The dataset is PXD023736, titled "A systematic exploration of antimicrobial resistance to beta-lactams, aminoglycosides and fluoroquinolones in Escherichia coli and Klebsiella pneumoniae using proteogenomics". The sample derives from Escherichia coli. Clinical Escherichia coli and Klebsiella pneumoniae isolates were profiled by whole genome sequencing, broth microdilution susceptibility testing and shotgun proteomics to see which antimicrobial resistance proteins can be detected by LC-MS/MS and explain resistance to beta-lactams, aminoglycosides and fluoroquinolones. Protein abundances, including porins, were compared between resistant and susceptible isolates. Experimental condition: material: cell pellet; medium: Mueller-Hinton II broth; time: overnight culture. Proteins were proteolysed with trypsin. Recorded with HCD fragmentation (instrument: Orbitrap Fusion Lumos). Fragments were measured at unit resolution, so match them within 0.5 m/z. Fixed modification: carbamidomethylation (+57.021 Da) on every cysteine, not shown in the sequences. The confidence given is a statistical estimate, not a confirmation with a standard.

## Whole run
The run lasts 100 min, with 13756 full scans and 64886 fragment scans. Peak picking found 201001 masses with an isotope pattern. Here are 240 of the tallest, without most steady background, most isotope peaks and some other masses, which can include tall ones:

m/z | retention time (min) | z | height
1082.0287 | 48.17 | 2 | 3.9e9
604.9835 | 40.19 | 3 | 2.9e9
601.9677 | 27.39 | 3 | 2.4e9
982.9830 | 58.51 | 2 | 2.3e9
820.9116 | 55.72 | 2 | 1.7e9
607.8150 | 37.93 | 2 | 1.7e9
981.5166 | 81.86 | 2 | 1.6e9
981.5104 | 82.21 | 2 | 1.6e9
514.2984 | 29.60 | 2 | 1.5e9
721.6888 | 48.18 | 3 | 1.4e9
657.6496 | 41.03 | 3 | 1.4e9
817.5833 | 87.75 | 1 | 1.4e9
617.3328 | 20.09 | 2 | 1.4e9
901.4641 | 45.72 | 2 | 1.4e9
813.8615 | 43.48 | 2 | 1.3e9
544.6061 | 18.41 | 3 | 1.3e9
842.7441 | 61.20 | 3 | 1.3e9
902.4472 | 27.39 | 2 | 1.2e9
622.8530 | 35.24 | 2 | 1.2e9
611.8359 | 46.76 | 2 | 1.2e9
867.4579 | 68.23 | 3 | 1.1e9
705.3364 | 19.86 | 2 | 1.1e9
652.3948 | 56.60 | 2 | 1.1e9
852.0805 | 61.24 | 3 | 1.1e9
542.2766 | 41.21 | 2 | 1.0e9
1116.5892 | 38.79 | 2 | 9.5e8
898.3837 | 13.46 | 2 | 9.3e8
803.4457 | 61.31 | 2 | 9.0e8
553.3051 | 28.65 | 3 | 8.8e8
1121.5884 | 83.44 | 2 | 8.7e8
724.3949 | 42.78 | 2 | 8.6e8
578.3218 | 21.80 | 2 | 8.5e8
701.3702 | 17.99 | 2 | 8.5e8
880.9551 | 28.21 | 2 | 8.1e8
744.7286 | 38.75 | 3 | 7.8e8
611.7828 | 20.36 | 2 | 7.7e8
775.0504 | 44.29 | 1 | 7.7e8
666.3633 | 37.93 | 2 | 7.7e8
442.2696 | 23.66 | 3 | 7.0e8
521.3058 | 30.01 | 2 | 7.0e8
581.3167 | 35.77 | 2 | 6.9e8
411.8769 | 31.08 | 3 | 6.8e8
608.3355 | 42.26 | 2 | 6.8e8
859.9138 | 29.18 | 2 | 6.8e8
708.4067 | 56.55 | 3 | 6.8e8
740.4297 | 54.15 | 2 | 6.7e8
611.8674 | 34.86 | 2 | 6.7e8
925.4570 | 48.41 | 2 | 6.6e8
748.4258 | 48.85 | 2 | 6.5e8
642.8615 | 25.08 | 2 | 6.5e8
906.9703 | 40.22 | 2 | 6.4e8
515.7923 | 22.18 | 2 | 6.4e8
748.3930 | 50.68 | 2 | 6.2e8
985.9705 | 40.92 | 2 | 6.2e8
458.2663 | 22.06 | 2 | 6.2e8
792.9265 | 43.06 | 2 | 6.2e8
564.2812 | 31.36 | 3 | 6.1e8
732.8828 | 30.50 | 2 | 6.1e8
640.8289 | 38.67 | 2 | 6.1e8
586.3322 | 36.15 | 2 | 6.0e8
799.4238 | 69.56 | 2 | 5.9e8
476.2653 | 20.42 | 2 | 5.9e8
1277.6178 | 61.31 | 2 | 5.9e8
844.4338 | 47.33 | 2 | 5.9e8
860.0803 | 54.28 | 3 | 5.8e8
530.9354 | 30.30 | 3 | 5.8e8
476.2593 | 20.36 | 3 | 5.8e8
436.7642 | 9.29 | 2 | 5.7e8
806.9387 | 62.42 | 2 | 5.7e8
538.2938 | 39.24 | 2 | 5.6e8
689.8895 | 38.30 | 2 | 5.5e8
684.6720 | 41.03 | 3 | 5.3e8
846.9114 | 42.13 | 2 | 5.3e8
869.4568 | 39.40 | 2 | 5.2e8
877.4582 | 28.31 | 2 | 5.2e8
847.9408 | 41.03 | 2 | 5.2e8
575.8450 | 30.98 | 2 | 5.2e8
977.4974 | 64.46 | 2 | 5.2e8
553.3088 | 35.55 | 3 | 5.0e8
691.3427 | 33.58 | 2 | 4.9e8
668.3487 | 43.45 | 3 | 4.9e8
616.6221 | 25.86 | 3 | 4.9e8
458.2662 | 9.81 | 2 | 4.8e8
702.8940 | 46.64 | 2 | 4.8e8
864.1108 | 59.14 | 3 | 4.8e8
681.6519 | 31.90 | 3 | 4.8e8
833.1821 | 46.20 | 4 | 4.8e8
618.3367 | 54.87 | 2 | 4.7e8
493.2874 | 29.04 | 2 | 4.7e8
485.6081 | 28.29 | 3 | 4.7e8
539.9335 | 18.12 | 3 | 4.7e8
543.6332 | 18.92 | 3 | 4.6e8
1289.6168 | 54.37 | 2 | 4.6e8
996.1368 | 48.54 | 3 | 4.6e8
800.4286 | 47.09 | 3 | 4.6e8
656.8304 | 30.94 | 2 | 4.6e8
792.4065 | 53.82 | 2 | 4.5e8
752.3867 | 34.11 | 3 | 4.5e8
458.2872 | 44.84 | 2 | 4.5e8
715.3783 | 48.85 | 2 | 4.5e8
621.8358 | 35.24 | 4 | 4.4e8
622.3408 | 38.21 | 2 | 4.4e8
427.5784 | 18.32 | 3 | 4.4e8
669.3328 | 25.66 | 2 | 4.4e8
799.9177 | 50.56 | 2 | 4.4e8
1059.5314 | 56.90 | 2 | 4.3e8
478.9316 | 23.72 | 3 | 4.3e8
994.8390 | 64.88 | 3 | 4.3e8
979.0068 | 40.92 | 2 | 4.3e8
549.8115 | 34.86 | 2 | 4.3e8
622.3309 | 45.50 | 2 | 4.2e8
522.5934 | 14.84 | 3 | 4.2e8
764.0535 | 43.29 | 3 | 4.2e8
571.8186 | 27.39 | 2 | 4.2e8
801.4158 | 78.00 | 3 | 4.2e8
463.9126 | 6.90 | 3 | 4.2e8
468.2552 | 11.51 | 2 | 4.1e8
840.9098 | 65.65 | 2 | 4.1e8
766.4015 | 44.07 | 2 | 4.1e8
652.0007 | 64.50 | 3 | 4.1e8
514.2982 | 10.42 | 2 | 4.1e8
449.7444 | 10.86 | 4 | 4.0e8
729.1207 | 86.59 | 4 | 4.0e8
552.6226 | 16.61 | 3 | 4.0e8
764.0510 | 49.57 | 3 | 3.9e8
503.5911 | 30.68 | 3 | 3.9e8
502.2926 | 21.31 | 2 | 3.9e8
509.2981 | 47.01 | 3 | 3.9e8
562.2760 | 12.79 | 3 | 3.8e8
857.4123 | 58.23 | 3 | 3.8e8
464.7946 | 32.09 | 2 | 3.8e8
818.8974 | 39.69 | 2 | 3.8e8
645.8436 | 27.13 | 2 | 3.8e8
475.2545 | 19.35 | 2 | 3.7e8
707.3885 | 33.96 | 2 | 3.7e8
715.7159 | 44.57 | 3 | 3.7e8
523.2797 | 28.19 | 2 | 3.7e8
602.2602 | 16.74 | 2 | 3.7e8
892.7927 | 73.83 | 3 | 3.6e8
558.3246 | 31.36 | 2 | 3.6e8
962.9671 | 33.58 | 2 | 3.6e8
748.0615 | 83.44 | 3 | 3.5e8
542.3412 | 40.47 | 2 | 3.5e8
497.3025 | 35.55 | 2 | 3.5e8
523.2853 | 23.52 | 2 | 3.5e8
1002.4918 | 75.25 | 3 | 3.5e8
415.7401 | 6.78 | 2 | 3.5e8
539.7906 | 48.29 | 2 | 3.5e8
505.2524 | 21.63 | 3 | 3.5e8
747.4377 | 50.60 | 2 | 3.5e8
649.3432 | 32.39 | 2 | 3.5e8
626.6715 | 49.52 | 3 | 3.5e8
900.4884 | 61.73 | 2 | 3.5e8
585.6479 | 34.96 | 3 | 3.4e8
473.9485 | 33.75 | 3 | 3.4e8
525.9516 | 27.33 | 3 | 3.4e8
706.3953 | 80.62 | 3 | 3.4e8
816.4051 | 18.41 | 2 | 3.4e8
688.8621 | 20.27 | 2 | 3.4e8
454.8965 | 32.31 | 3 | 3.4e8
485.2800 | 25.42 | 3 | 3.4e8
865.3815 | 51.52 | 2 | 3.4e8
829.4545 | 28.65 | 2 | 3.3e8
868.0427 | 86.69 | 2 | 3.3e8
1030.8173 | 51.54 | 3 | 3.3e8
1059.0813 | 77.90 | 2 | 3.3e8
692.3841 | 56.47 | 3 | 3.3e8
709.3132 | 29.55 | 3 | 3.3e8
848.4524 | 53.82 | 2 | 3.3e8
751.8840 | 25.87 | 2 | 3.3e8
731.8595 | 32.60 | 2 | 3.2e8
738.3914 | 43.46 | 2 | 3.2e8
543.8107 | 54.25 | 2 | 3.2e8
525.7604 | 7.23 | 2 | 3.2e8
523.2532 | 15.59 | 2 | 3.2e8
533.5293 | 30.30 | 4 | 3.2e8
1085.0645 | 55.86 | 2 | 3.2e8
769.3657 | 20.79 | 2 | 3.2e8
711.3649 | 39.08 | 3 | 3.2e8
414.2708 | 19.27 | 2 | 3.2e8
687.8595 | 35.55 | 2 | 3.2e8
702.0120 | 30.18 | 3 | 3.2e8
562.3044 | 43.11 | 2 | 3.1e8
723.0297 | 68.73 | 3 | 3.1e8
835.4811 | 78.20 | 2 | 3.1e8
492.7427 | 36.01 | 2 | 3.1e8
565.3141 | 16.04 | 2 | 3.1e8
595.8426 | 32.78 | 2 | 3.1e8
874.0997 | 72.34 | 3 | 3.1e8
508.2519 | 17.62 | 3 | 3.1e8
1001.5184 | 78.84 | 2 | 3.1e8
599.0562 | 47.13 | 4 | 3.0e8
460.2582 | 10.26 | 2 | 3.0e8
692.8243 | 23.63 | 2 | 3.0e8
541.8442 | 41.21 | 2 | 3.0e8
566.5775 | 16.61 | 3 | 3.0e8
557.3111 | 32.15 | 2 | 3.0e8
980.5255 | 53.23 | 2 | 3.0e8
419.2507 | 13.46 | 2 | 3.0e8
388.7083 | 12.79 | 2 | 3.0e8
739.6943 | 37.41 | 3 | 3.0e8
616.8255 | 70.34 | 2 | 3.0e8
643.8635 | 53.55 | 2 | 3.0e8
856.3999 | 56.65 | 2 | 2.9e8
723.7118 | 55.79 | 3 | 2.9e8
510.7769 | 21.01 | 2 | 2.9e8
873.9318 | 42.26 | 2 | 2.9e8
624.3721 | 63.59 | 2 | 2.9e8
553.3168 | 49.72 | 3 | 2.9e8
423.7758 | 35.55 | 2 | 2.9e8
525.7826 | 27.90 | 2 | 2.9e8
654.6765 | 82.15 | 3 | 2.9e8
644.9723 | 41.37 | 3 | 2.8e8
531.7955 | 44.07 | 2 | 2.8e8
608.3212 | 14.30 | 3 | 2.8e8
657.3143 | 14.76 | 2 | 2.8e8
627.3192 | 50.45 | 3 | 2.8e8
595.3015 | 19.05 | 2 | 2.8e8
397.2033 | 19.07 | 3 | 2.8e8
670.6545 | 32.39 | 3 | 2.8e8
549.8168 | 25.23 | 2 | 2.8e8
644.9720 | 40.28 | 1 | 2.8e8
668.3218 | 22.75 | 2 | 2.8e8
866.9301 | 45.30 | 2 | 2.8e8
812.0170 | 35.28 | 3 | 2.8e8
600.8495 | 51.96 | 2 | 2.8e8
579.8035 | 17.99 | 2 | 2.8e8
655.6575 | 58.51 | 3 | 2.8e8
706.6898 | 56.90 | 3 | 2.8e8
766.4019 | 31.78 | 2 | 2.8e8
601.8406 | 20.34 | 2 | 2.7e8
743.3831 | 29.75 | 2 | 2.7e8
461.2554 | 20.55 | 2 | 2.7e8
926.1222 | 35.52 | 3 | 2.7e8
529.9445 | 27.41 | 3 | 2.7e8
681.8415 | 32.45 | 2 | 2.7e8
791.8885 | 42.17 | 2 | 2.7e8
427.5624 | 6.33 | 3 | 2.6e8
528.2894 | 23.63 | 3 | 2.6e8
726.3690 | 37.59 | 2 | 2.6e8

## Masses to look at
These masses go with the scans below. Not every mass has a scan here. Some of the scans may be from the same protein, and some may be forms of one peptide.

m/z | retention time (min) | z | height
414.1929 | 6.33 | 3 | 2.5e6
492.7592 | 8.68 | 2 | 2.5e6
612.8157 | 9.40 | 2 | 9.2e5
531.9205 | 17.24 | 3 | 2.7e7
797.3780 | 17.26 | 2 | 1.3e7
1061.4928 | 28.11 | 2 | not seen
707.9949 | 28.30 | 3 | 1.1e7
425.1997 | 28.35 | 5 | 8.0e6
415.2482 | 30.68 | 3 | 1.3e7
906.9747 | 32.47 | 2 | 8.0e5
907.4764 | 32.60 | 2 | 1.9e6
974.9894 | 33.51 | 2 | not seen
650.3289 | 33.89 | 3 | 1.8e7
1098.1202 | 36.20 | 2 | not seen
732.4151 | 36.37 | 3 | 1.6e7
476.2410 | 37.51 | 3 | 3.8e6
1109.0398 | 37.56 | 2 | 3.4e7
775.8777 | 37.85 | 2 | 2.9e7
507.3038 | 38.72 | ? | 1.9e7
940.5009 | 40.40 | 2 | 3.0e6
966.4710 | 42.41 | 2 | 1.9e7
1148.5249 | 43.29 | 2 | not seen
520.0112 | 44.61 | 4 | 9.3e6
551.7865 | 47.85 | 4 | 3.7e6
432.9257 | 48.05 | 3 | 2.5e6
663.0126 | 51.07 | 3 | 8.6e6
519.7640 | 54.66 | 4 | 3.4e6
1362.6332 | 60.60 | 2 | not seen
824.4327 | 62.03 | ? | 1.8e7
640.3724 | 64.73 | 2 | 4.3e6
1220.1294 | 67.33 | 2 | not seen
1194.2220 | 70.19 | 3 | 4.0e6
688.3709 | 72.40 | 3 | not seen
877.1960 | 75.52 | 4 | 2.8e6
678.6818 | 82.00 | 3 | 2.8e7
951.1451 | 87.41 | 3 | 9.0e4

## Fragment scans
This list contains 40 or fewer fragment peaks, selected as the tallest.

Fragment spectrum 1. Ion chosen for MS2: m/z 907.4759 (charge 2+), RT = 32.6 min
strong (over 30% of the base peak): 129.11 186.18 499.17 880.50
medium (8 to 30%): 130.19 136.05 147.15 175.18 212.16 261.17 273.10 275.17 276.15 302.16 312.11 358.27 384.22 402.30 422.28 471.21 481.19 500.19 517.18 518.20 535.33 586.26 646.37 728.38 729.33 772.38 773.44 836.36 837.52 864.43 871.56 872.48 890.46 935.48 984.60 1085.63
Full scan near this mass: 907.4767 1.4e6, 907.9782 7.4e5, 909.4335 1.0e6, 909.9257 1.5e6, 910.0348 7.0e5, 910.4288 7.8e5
Peaks accounted for:
- y1-18, 129.11
- y1, 147.15
- y2, 275.17
- b4-18, 384.22
- b4, 402.30
- y3, 422.28
- b5-18, 499.17
- b5, 517.18
- y4, 535.33
- b6-18, 646.37
- y7, 836.36
- y7 isotope, 837.52
- y8, 935.48
Top hit: ESGKDFTLVSVDLM[Oxidation]KK with an M+1 precursor
How sure: 99%
Alternatives: none close

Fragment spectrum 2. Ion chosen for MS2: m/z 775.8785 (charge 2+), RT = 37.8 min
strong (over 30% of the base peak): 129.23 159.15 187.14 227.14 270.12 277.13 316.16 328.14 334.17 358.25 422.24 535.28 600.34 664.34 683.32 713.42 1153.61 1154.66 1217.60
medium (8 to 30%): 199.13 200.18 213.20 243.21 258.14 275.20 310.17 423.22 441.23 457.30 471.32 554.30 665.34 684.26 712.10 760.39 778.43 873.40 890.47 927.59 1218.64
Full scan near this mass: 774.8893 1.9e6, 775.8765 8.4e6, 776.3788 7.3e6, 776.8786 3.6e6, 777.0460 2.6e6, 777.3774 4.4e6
Peaks accounted for:
- a2, 159.15
- b2, 187.14
- y2-17, 258.14
- y2, 275.20
- b3-18, 316.16
- b3, 334.17
- y3, 422.24
- y3 isotope, 423.22
- y4, 535.28
- y5, 664.34
- y11^2, 683.32
- y6-17, 760.39
- y7-17, 873.40
- y7, 890.47
- y10, 1217.60
- y10 isotope, 1218.64
Top hit: GEM[Oxidation]PETLLEIM[Oxidation]QK
How sure: 99%
Alternatives: none close

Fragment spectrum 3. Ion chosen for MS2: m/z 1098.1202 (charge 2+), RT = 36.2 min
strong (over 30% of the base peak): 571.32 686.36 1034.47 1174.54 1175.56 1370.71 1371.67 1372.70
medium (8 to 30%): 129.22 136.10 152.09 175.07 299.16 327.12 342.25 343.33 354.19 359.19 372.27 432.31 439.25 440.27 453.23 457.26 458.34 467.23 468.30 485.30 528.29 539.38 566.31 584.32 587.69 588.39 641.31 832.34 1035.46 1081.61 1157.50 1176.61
Peaks accounted for:
- y1, 175.07
- b4, 299.16
- y3, 343.33
- a6, 457.26
- b6-18, 467.23
- b6, 485.30
- y11^2, 539.38
- b7-18, 566.31
- b7, 584.32
- y12^2, 587.69
- y7, 641.31
- y14^2, 686.36
- y12-17, 1157.50
- y12, 1174.54
- y12 isotope, 1175.56
- y14, 1370.71
Top hit: IGAGSVVLQPVPPHTTAAGVPAR
How sure: 90%
Alternatives: none close

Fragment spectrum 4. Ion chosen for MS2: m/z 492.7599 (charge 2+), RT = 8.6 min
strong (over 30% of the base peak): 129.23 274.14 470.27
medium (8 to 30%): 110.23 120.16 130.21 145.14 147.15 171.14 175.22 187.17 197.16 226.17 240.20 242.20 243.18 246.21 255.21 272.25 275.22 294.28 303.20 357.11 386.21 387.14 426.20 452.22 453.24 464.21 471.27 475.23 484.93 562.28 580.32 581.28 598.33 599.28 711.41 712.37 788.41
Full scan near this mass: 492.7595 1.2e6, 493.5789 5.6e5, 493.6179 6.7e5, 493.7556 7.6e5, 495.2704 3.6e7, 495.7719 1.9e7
Peaks accounted for:
- b2, 145.14
- y1, 175.22
- a3, 246.21
- y2-17, 255.21
- y2, 272.25
- b3, 274.14
- b4, 387.14
- y4, 470.27
- y4 isotope, 471.27
- y5-18, 580.32
- y5-17, 581.28
- y5, 598.33
- y5 isotope, 599.28
- y6, 711.41
Top hit: SGELQPTPR
How sure: 99%
Alternatives: none close

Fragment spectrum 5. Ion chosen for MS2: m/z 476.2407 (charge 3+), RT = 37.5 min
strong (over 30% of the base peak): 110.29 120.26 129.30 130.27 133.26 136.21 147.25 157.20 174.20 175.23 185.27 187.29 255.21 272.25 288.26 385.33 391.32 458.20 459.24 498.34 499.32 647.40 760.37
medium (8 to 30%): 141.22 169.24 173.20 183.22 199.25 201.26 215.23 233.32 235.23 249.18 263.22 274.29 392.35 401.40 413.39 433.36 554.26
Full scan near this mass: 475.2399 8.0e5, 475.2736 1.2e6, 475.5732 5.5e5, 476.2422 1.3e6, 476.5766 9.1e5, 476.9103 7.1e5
Peaks accounted for:
- imm. Y, 136.21
- y1-18, 157.20
- y1, 175.23
- a2, 235.23
- b2, 263.22
- y2, 272.25
- y3, 385.33
- b3, 391.32
- y4, 498.34
- b4, 554.26
- y6, 760.37
Top hit: M[Oxidation]DKYIDM[Oxidation]LIPR
How sure: 99%
Alternatives: none close

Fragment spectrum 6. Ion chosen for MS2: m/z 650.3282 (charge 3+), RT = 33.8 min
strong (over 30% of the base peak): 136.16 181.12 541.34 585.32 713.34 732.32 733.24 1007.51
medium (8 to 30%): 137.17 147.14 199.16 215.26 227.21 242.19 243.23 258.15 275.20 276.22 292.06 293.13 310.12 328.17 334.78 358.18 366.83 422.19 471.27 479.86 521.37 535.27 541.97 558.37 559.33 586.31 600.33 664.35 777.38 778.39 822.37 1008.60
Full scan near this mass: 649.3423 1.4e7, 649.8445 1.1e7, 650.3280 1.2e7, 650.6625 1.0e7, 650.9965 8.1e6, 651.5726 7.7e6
Relative to scan 2, this peptide measures about 398.22 Da heavier. Shared peaks include that scan's y2, y3, y4 and y5. Moved by the same mass: scan 2's b2 to 585.32 (b5 here), b3 to 732.32 (b6 here).
Peaks accounted for:
- y1, 147.14
- b2, 243.23
- y2-17, 258.15
- y2, 275.20
- b6^2, 366.83
- y3, 422.19
- b8^2, 479.86
- b9-18^2, 521.37
- y4, 535.27
- b5, 585.32
- b5 isotope, 586.31
- y10-18^2, 600.33
- y5, 664.35
- b6, 732.32
- b6 isotope, 733.24
- y6, 777.38
Top hit: IERGEM[Oxidation]PETLLEIM[Oxidation]QK
How sure: 99%
Alternatives: none close

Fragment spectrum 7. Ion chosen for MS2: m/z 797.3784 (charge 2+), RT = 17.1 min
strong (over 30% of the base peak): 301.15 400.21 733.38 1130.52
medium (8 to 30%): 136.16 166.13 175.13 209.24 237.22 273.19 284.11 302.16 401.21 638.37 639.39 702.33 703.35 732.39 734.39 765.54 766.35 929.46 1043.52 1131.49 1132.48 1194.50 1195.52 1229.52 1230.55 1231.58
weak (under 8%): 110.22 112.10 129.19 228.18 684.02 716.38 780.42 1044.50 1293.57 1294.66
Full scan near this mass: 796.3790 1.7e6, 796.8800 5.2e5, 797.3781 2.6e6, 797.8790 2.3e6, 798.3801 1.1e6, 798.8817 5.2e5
Peaks accounted for:
- imm. H, 110.22
- y1, 175.13
- a2, 273.19
- b2-17, 284.11
- b2, 301.15
- b3, 400.21
- b3 isotope, 401.21
- y11-18^2, 638.37
- y6, 702.33
- y6 isotope, 703.35
- y10, 1194.50
- y10 isotope, 1195.52
- y11, 1293.57
- y11 isotope, 1294.66
Top hit: YHVSNYQPSPM[Oxidation]VR
How sure: 90%
Alternatives: none close

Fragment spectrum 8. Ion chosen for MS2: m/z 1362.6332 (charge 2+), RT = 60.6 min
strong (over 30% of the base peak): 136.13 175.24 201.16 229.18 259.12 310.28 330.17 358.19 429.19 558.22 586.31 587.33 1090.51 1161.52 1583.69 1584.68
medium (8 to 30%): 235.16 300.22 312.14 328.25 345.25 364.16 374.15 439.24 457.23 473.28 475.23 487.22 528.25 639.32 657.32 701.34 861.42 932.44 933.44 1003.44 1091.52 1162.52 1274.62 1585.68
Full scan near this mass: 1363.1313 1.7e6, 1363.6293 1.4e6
Peaks accounted for:
- imm. Y, 136.13
- y1, 175.24
- a2, 201.16
- b2, 229.18
- a3, 300.22
- b3-18, 310.28
- b3, 328.25
- y3, 345.25
- a4, 429.19
- b4-18, 439.24
- b4, 457.23
- y4, 473.28
- a5, 558.22
- b5 or y5, 586.31
- b6-18, 639.32
- b6, 657.32
- y6, 701.34
- y7, 861.42
- y8, 932.44
- y8 isotope, 933.44
- y9, 1003.44
- y10, 1090.51
- y10 isotope, 1091.52
- y11, 1161.52
- y11 isotope, 1162.52
- y12, 1274.62
Top hit: EVVEEAYAADPEM[Oxidation]IASAACDIQAVR
How sure: 99%
Alternatives: none close

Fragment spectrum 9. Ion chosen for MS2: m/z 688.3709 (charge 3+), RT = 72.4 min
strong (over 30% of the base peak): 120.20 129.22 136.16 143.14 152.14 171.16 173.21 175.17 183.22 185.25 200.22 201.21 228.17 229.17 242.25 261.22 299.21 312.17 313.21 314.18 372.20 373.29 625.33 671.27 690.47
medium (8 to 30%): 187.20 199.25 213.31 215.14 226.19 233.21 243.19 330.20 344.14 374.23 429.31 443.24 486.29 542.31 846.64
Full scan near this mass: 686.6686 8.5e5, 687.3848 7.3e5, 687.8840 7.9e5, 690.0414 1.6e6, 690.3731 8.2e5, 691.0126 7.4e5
Peaks accounted for:
- y1, 175.17
- y2, 312.17
- a3, 344.14
- b3, 372.20
- b4, 443.24
- y12^2, 690.47
- y15^2, 846.64
Top hit: [Acetyl]-TDIAQLLGKDADNLLQHR
How sure: 55%
Alternatives: another sequence or form (prob. 45%)

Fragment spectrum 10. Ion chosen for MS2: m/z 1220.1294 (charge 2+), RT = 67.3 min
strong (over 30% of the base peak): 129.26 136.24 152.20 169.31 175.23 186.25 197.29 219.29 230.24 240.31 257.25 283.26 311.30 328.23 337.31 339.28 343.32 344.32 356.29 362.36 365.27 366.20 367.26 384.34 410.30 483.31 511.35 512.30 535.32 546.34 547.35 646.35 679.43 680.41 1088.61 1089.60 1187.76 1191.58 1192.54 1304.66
Peaks accounted for:
- imm. Y, 136.24
- y1, 175.23
- a2, 219.29
- y6, 646.35
- y12, 1191.58
- y12 isotope, 1192.54
- y13, 1304.66
Top hit: FVQPGTQVYDLGCSLGAATLSVR
How sure: 60%
Alternatives: another sequence or form (prob. 40%)

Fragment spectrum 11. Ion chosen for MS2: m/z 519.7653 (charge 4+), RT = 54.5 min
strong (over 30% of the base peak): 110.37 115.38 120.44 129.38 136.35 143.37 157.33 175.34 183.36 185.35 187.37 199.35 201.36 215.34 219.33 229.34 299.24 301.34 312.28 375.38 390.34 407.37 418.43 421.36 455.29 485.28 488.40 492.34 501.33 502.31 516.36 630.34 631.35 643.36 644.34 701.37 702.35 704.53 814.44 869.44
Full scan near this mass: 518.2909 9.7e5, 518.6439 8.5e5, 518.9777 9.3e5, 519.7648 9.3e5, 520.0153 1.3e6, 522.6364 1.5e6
Peaks accounted for:
- y2, 312.28
- b5, 485.28
- y4, 516.36
- y5, 630.34
- y5 isotope, 631.35
- y6, 701.37
- y6 isotope, 702.35
- y12^2, 704.53
- y7, 814.44
Top hit: AAIDNAIHQAQELANGFHR
How sure: 99%
Alternatives: none close

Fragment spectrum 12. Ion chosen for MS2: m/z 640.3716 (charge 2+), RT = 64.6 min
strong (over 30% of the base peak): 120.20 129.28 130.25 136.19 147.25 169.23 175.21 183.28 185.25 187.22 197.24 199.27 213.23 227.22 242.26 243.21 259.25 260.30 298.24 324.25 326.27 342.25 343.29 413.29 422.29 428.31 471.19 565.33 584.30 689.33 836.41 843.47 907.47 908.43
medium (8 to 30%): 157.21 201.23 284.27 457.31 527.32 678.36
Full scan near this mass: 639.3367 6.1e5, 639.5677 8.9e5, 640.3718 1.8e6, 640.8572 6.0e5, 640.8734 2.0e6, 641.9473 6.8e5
Peaks accounted for:
- imm. F, 120.20
- y1, 147.25
- a2, 197.24
- y2, 260.30
- b3, 324.25
- y7^2, 422.29
- b6, 689.33
- b7, 836.41
- y7, 843.47
- b8, 907.47
- b8 isotope, 908.43
Top hit: [Gln->pyro-Glu]-QLVIDHFAILK
How sure: 99%
Alternatives: none close

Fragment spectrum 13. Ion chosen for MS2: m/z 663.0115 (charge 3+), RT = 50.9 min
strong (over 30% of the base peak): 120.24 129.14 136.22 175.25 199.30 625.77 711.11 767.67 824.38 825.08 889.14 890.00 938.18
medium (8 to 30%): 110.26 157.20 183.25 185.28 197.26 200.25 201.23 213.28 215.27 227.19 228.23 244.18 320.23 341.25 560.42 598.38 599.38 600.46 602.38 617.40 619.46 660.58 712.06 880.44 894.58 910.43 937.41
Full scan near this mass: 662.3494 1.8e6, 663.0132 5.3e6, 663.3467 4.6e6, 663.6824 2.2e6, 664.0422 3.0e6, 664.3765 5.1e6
Peaks accounted for:
- imm. F, 120.24
- y1-18, 157.20
- y1, 175.25
- a2, 183.25
- y10^2, 560.42
- y6, 602.38
- y17^3, 625.77
- y12^2, 660.58
- y13^2, 711.11
- y14^2, 767.67
- y15^2, 824.38
- y16^2, 889.14
- y17^2, 937.41
Top hit: LPENITAEFVRDEVAAGR
How sure: 99%
Alternatives: none close

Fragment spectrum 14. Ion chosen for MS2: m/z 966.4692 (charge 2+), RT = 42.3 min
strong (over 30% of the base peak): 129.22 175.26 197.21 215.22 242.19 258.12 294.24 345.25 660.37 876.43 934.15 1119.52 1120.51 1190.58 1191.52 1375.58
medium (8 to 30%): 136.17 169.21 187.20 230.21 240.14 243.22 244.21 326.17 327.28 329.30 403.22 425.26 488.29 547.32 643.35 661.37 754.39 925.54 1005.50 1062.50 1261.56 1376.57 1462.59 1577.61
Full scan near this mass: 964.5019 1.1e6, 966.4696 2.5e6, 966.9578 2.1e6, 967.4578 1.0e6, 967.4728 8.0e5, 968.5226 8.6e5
Peaks accounted for:
- b2, 129.22
- y1, 175.26
- b3, 242.19
- a4, 327.28
- y3, 345.25
- y5, 547.32
- a8 or y6-17, 643.35
- y6, 660.37
- y6 isotope, 661.37
- y8, 876.43
- y9, 1005.50
- y10, 1062.50
- y11, 1119.52
- y11 isotope, 1120.51
- y12, 1190.58
- y12 isotope, 1191.52
- y13, 1261.56
- y15, 1375.58
- y15 isotope, 1376.57
- y16, 1462.59
- y17, 1577.61
Top hit: AGLIN[Deamidated]SGGAAGGETDLSDAVR
How sure: 40%
Alternatives: another sequence or form (prob. 60%)

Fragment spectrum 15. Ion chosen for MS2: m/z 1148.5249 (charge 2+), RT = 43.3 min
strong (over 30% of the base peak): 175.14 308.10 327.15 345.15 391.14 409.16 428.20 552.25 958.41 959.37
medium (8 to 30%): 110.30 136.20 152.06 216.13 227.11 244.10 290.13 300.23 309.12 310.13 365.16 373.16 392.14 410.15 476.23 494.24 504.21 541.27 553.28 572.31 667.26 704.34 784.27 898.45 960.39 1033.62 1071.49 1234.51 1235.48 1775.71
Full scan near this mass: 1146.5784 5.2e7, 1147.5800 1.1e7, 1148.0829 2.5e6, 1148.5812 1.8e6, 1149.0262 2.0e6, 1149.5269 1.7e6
Peaks accounted for:
- imm. Y, 136.20
- y1, 175.14
- y2, 290.13
- b2, 308.10
- b3-18, 391.14
- b3-18 isotope, 392.14
- b3, 409.16
- b3 isotope, 410.15
- a4, 494.24
- b4-18, 504.21
- y4, 552.25
- y4 isotope, 553.28
- y5, 667.26
- y8, 958.41
- y8 isotope, 959.37
- y9, 1071.49
- y10, 1234.51
- y10 isotope, 1235.48
Top hit: CM[Oxidation]TIPSDQLYLPGHDYVDR
How sure: 99%
Alternatives: none close

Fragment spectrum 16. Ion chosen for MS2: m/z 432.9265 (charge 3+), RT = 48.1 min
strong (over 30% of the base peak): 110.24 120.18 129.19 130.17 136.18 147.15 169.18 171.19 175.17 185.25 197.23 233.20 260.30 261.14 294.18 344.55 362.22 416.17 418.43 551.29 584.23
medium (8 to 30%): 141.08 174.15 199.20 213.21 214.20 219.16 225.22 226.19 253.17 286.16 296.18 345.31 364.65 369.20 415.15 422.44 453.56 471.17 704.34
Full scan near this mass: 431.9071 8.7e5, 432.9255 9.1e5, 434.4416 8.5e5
Compared with scan 12, this peptide measures about 17.03 Da heavier. The peaks in common include scan 12's y1, y2 and y7^2.
Peaks accounted for:
- imm. H, 110.24
- imm. F, 120.18
- y1-18, 129.19
- y1, 147.15
- b2-17, 225.22
- y2, 260.30
- y5^2, 296.18
- y6^2, 364.65
- y7^2, 422.44
Top hit: QLVIDHFAILK
How sure: 95%
Alternatives: none close

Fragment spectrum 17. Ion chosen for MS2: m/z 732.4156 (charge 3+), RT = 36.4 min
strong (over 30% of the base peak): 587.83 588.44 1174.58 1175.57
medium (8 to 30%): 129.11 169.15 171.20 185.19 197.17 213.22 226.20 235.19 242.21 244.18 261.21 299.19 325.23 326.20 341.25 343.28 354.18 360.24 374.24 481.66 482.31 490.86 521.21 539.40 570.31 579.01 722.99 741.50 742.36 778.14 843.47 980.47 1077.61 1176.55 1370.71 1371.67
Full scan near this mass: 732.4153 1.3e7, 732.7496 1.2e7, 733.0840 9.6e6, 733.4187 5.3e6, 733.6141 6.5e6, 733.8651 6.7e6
Same neutral mass as scan 3, in a different charge state and at about the same time. The peaks in common include scan 3's b4, y3, y11^2, y12, y12^2 and y14.
Peaks accounted for:
- b2, 171.20
- b3, 242.21
- b4, 299.19
- y3-18, 325.23
- y3-17, 326.20
- y3, 343.28
- y11^3, 360.24
- y10^2, 490.86
- y11^2, 539.40
- y6, 570.31
- y12-18^2, 579.01
- y12^2, 587.83
- y8, 742.36
- b16^2, 778.14
- y9, 843.47
- y10, 980.47
- y11, 1077.61
- y12, 1174.58
- y12 isotope, 1175.57
- y14, 1370.71
- y14 isotope, 1371.67
Top hit: IGAGSVVLQPVPPHTTAAGVPAR
How sure: 99%
Alternatives: none close

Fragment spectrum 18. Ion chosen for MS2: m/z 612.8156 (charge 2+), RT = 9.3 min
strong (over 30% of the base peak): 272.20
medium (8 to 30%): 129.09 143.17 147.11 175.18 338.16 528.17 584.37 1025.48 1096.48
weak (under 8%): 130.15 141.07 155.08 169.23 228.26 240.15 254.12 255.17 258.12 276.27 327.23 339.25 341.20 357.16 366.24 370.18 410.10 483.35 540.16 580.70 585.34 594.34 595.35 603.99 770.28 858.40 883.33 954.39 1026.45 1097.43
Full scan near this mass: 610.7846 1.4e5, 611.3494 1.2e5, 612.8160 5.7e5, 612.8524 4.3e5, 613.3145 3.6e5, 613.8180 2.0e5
Peaks accounted for:
- y1, 175.18
- b3-17, 254.12
- y2, 338.16
- y4, 540.16
- y6, 770.28
- y7, 883.33
- y8, 954.39
- y9, 1025.48
- y9 isotope, 1026.45
- y10, 1096.48
- y10 isotope, 1097.43
Top hit: KAAALTESDYR
How sure: 99%
Alternatives: none close

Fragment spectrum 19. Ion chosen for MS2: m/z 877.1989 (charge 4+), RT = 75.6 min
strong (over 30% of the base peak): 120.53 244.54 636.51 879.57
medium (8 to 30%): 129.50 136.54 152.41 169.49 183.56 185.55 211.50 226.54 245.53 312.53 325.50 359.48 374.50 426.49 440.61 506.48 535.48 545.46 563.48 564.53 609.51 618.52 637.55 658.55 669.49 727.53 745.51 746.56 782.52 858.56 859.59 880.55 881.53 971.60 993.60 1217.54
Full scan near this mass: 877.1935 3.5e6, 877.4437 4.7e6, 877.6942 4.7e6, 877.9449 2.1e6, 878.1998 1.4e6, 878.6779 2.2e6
Peaks accounted for:
- imm. F, 120.53
- y2, 244.54
- y3, 359.48
- y7^2, 440.61
- y4, 506.48
- a6, 535.48
- b6-18, 545.46
- b6, 563.48
- b7-18, 658.55
- y5, 669.49
- b8-18, 745.51
- b8-18 isotope, 746.56
- y6, 782.52
- b9-18, 858.56
- y7, 879.57
- y7 isotope, 880.55
- b10-18, 971.60
- y8, 993.60
Top hit: LAGTGYLSILPVDQGVEHSAGASFAANPLYFDPK
How sure: 90%
Alternatives: none close

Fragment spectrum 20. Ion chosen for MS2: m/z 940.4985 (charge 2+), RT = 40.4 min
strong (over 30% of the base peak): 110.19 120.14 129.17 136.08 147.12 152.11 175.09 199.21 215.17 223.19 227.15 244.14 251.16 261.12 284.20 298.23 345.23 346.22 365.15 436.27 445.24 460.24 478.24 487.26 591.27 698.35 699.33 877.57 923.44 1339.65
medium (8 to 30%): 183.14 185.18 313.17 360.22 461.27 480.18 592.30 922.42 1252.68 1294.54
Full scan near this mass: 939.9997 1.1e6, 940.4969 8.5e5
Peaks accounted for:
- y1-18, 129.17
- y1, 147.12
- a2, 223.19
- b2, 251.16
- y2, 261.12
- y3, 360.22
- b5-18, 460.24
- b5, 478.24
- b6, 591.27
Top hit: HIGVAISGNEEDALLVNK with an M+1 precursor
How sure: 75%
Alternatives: HIGVAISGN[Deamidated]EEDALLVNK (prob. 15%); another sequence or form (prob. 10%)

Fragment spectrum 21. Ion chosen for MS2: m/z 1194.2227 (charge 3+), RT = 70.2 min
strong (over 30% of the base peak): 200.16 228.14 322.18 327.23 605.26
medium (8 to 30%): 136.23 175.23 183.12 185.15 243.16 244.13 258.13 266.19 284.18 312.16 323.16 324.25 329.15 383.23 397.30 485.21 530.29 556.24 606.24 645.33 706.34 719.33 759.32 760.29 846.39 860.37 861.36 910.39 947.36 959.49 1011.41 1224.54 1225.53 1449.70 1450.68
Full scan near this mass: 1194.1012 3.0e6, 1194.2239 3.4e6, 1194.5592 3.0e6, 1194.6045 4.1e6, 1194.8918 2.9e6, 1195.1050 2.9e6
Peaks accounted for:
- y1, 175.23
- y2 or b3, 322.18
- y5, 605.26
- y5 isotope, 606.24
- y6, 706.34
- b7-18, 719.33
- y8, 910.39
- b9, 947.36
- y9, 1011.41
Top hit: YASAN[Deamidated]QTPLLIEATSNQVDQFGGYTGM[Oxidation]TPADFR
How sure: 30%
Alternatives: YASANQTPLLIEATSN[Deamidated]QVDQFGGYTGM[Oxidation]TPADFR (prob. 10%); YASANQ[Deamidated]TPLLIEATSNQVDQFGGYTGM[Oxidation]TPADFR (prob. 10%); another sequence or form (prob. 50%)

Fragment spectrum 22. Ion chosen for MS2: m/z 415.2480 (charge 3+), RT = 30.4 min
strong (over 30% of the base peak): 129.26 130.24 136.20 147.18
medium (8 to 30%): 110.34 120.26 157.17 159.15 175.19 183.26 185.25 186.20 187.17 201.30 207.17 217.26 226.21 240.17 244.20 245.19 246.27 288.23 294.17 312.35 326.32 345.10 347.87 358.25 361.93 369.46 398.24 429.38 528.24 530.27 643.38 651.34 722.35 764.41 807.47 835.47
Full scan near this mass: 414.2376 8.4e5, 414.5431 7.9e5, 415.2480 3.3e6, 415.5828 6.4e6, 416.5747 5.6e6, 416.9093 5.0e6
Peaks accounted for:
- imm. F, 120.26
- y1-18, 129.26
- imm. Y, 136.20
- y1, 147.18
- a2, 207.17
- b5-18^2, 312.35
- b4, 528.24
Top hit: YAHRIPFLVK
How sure: 99%
Alternatives: none close

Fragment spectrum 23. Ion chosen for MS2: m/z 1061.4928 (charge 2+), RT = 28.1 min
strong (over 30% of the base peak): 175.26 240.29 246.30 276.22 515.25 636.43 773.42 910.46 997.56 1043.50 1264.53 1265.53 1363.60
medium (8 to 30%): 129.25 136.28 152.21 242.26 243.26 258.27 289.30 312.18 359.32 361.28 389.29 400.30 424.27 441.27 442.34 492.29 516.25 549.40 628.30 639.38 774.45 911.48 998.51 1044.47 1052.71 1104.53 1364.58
Peaks accounted for:
- y1, 175.26
- y2, 289.30
- b4-18 or y8-18^2, 515.25
- y4, 549.40
- b5-18, 628.30
- y5, 636.43
- y6, 773.42
- y6 isotope, 774.45
- y7, 910.46
- y7 isotope, 911.48
- precursor-18^2, 1052.71
- y9, 1104.53
- y10, 1264.53
- y10 isotope, 1265.53
- y11, 1363.60
- y11 isotope, 1364.58
Top hit: EQCDLLVCGHHHSFINR
How sure: 99%
Alternatives: none close

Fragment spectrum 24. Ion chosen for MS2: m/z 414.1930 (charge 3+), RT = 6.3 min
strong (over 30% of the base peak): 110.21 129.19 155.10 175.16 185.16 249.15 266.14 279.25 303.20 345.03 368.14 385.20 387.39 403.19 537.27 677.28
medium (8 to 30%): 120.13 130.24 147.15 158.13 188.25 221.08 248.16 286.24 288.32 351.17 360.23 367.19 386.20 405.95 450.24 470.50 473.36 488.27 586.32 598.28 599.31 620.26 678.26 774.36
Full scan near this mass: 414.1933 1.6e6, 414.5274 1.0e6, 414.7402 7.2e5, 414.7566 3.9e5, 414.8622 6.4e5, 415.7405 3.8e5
Peaks accounted for:
- imm. H, 110.21
- imm. F, 120.13
- y1-17, 158.13
- y1, 175.16
- b2-18, 248.16
- b2-17, 249.15
- b2, 266.14
- b5^2, 279.25
- y3-17, 286.24
- y3, 303.20
- b3-18, 385.20
- b3, 403.19
- y4, 450.24
- y9^2, 488.27
- y5, 537.27
Top hit: HQHPGM[Oxidation]SFGAR
How sure: 99%
Alternatives: none close

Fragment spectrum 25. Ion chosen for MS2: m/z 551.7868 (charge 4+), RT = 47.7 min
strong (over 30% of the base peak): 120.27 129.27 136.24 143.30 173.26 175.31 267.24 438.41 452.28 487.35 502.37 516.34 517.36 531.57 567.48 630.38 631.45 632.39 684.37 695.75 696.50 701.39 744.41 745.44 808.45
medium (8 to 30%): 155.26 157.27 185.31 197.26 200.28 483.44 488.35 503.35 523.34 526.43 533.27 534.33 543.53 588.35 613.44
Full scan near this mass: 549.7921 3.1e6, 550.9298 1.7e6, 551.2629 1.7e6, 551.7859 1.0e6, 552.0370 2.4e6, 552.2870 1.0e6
Against scan 11, the neutral mass is about 128.09 Da heavier. Shared peaks include scan 11's y4, y5 and y6. Moved by the same mass: that scan's b5 to 613.44 (b6 here).
Peaks accounted for:
- imm. F, 120.27
- b3^2, 136.24
- y1, 175.31
- b2, 200.28
- y4, 516.34
- y14^3 or b10^2, 531.57
- b11^2, 567.48
- b6, 613.44
- y5, 630.38
- b12^2, 631.45
- b7, 684.37
- y6, 701.39
Top hit: KAAIDNAIHQAQELANGFHR
How sure: 99%
Alternatives: none close

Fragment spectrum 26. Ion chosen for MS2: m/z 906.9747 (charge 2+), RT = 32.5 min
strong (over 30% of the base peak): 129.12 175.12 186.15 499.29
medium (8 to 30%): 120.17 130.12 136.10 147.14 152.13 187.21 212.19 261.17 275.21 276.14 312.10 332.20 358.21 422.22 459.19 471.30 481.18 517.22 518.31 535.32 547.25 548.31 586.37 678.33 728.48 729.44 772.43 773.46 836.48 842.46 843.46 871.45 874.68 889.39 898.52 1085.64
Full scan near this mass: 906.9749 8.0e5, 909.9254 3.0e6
Peaks accounted for:
- imm. F, 120.17
- y1-18, 129.12
- y1, 147.14
- y2, 275.21
- y3, 422.22
- b5-18, 499.29
- b5, 517.22
- y4, 535.32
- y7, 836.48
- y15^2, 842.46
Top hit: ESGKDFTLVSVDLM[Oxidation]KK
How sure: 90%
Alternatives: none close

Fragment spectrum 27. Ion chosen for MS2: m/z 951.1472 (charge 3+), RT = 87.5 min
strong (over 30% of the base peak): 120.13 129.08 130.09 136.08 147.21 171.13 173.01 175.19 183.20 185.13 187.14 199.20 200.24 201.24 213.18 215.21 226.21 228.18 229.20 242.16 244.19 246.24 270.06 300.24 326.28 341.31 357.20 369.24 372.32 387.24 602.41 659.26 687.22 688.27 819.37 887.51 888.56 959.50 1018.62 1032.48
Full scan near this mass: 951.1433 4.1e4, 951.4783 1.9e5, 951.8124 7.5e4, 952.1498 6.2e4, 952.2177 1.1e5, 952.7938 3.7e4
Peaks accounted for:
- y1-18, 129.08
- imm. Y, 136.08
- y1, 147.21
- b2, 173.01
- y2-18, 228.18
- a3, 244.19
- y2, 246.24
- y3-18, 341.31
- b4, 387.24
- y6, 602.41
- b6, 687.22
- y9, 887.51
- b20^2, 1018.62
Top hit: DGVDYHVSADLTGQANHLAATIGADIVK
How sure: 90%
Alternatives: none close

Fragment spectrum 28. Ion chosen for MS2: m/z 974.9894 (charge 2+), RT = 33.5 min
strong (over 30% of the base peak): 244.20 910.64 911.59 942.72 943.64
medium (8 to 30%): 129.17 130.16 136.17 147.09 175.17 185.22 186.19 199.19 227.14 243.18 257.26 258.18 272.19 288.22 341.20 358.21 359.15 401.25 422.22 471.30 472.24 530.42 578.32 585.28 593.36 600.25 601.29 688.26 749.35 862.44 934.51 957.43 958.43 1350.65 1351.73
The same neutral mass as scan 6, at another charge and at about the same time. The peaks in common include that scan's b2, b5, y1 and y3.
Peaks accounted for:
- y1-18, 129.17
- y1, 147.09
- b2, 243.18
- y2-18, 257.26
- y2-17, 258.18
- y3, 422.22
- b9^2, 530.42
- b5, 585.28
- b8, 958.43
Top hit: IERGEM[Oxidation]PETLLEIM[Oxidation]QK
How sure: 90%
Alternatives: none close

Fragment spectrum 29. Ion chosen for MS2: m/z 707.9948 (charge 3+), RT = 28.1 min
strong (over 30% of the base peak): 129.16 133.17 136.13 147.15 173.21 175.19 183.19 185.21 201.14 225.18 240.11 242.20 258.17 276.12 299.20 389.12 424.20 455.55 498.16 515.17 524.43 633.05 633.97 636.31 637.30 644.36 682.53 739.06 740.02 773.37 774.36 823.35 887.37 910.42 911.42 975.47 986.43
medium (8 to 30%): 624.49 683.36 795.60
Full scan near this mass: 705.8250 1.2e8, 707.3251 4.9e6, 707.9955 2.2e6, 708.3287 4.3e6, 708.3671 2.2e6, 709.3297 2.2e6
Same neutral mass as scan 23, at another charge and at about the same time. The peaks in common include that scan's y1, y5, y6 and y7.
Peaks accounted for:
- y1, 175.19
- b2, 258.17
- y8^2, 524.43
- y10^2, 633.05
- y5, 636.31
- y5 isotope, 637.30
- y11^2, 682.53
- y12^2, 739.06
- y6, 773.37
- y6 isotope, 774.36
- y13^2, 795.60
- y7, 910.42
Top hit: EQCDLLVCGHHHSFINR
How sure: 99%
Alternatives: none close

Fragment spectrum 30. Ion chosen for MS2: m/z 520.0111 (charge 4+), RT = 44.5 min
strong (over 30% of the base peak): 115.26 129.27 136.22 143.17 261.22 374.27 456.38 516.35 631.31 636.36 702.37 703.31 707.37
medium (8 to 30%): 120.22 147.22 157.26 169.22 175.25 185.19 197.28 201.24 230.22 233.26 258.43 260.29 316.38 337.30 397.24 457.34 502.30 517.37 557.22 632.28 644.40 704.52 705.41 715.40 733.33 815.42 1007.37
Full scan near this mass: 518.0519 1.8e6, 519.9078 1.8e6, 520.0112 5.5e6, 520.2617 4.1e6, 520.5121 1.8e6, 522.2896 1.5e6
Peaks accounted for:
- a2, 115.26
- imm. F, 120.22
- b2, 143.17
- y1, 175.25
- y3^2, 230.22
- y5^2, 316.38
- y4, 516.35
- y4 isotope, 517.37
- y5, 631.31
- y5 isotope, 632.28
- y11^2, 636.36
- y6, 702.37
- y6 isotope, 703.31
- y7, 815.42
Top hit: AAIDNAIHQAQELAN[Deamidated]GFHR
How sure: 98%
Alternatives: none close

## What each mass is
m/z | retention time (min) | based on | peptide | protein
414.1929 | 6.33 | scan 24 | HQHPGM[Oxidation]SFGAR | thiC
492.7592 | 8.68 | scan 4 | SGELQPTPR | kbaZ
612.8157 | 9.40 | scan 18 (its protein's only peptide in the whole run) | KAAALTESDYR | sopB (rests on one peptide)
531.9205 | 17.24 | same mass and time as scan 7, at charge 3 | YHVSNYQPSPM[Oxidation]VR | yggE
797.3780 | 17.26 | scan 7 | YHVSNYQPSPM[Oxidation]VR | yggE
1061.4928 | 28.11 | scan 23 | EQCDLLVCGHHHSFINR | uspD
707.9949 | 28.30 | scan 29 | EQCDLLVCGHHHSFINR | uspD
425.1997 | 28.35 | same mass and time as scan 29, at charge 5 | EQCDLLVCGHHHSFINR | uspD
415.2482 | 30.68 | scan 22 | YAHRIPFLVK | fbaB
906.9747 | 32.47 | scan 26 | ESGKDFTLVSVDLM[Oxidation]KK | gstA
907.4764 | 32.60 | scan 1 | ESGKDFTLVSVDLM[Oxidation]KK with an M+1 precursor | gstA
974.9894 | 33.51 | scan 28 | IERGEM[Oxidation]PETLLEIM[Oxidation]QK | uspD
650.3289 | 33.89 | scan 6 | IERGEM[Oxidation]PETLLEIM[Oxidation]QK | uspD
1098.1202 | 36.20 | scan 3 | IGAGSVVLQPVPPHTTAAGVPAR | cysE
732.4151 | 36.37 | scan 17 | IGAGSVVLQPVPPHTTAAGVPAR | cysE
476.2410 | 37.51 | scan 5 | M[Oxidation]DKYIDM[Oxidation]LIPR | proA
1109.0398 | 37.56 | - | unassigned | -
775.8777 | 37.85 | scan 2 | GEM[Oxidation]PETLLEIM[Oxidation]QK | uspD
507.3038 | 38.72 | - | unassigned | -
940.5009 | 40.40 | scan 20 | HIGVAISGNEEDALLVNK with an M+1 precursor (uncertain) | uspD
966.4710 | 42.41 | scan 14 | AGLIN[Deamidated]SGGAAGGETDLSDAVR (only a guess) | fbaB, if the peptide is right
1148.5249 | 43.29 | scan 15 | CM[Oxidation]TIPSDQLYLPGHDYVDR | fbaB
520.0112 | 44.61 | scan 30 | AAIDNAIHQAQELAN[Deamidated]GFHR | yggE
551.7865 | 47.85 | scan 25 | KAAIDNAIHQAQELANGFHR | yggE
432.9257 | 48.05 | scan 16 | QLVIDHFAILK | kbaZ
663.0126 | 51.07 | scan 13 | LPENITAEFVRDEVAAGR | thiC
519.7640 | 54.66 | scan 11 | AAIDNAIHQAQELANGFHR | yggE
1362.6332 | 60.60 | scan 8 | EVVEEAYAADPEM[Oxidation]IASAACDIQAVR | cysE
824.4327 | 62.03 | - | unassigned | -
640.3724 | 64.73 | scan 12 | [Gln->pyro-Glu]-QLVIDHFAILK | kbaZ
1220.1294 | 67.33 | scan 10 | FVQPGTQVYDLGCSLGAATLSVR (uncertain) | cmoA, if the peptide is right
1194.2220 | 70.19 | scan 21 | YASAN[Deamidated]QTPLLIEATSNQVDQFGGYTGM[Oxidation]TPADFR (only a guess) | kbaZ, if the peptide is right
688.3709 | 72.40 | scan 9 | [Acetyl]-TDIAQLLGKDADNLLQHR (uncertain) | fbaB, if the peptide is right
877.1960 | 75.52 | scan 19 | LAGTGYLSILPVDQGVEHSAGASFAANPLYFDPK | fbaB
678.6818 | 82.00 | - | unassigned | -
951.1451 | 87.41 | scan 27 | DGVDYHVSADLTGQANHLAATIGADIVK | fbaB

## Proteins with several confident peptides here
- Scans 2, 6, 20, 23, 28 and 29: 4 peptides of Universal stress protein D (uspD, P0AAB8). These scans cover residues 5-22 and 86-118 of its 142 residues.
- Scans 3, 8 and 17: 2 peptides of Serine acetyltransferase (cysE, P0A9D6). These scans cover residues 65-89 and 220-242 of its 273 residues.
- Scans 4, 12 and 16: 2 peptides of D-tagatose-1,6-bisphosphate aldolase subunit KbaZ (kbaZ, Q8XAD0). These scans cover residues 274-284 and 397-405 of its 426 residues. Scan 21 may belong here too.
- Scans 7, 11, 25 and 30: 3 peptides of Uncharacterized protein YggE (yggE, P0ADS7). These scans cover residues 159-178 and 188-200 of its 246 residues.
- Scans 13 and 24: 2 peptides of Phosphomethylpyrimidine synthase (thiC, Q8X6X9). These scans cover residues 183-211 of its 631 residues.
- Scans 15, 19, 22 and 27: 4 peptides of Fructose-bisphosphate aldolase class 1 (fbaB, P0A991). These scans cover residues 20-38, 62-95, 123-132 and 210-237 of its 350 residues. Scans 9 and 14 may belong here too.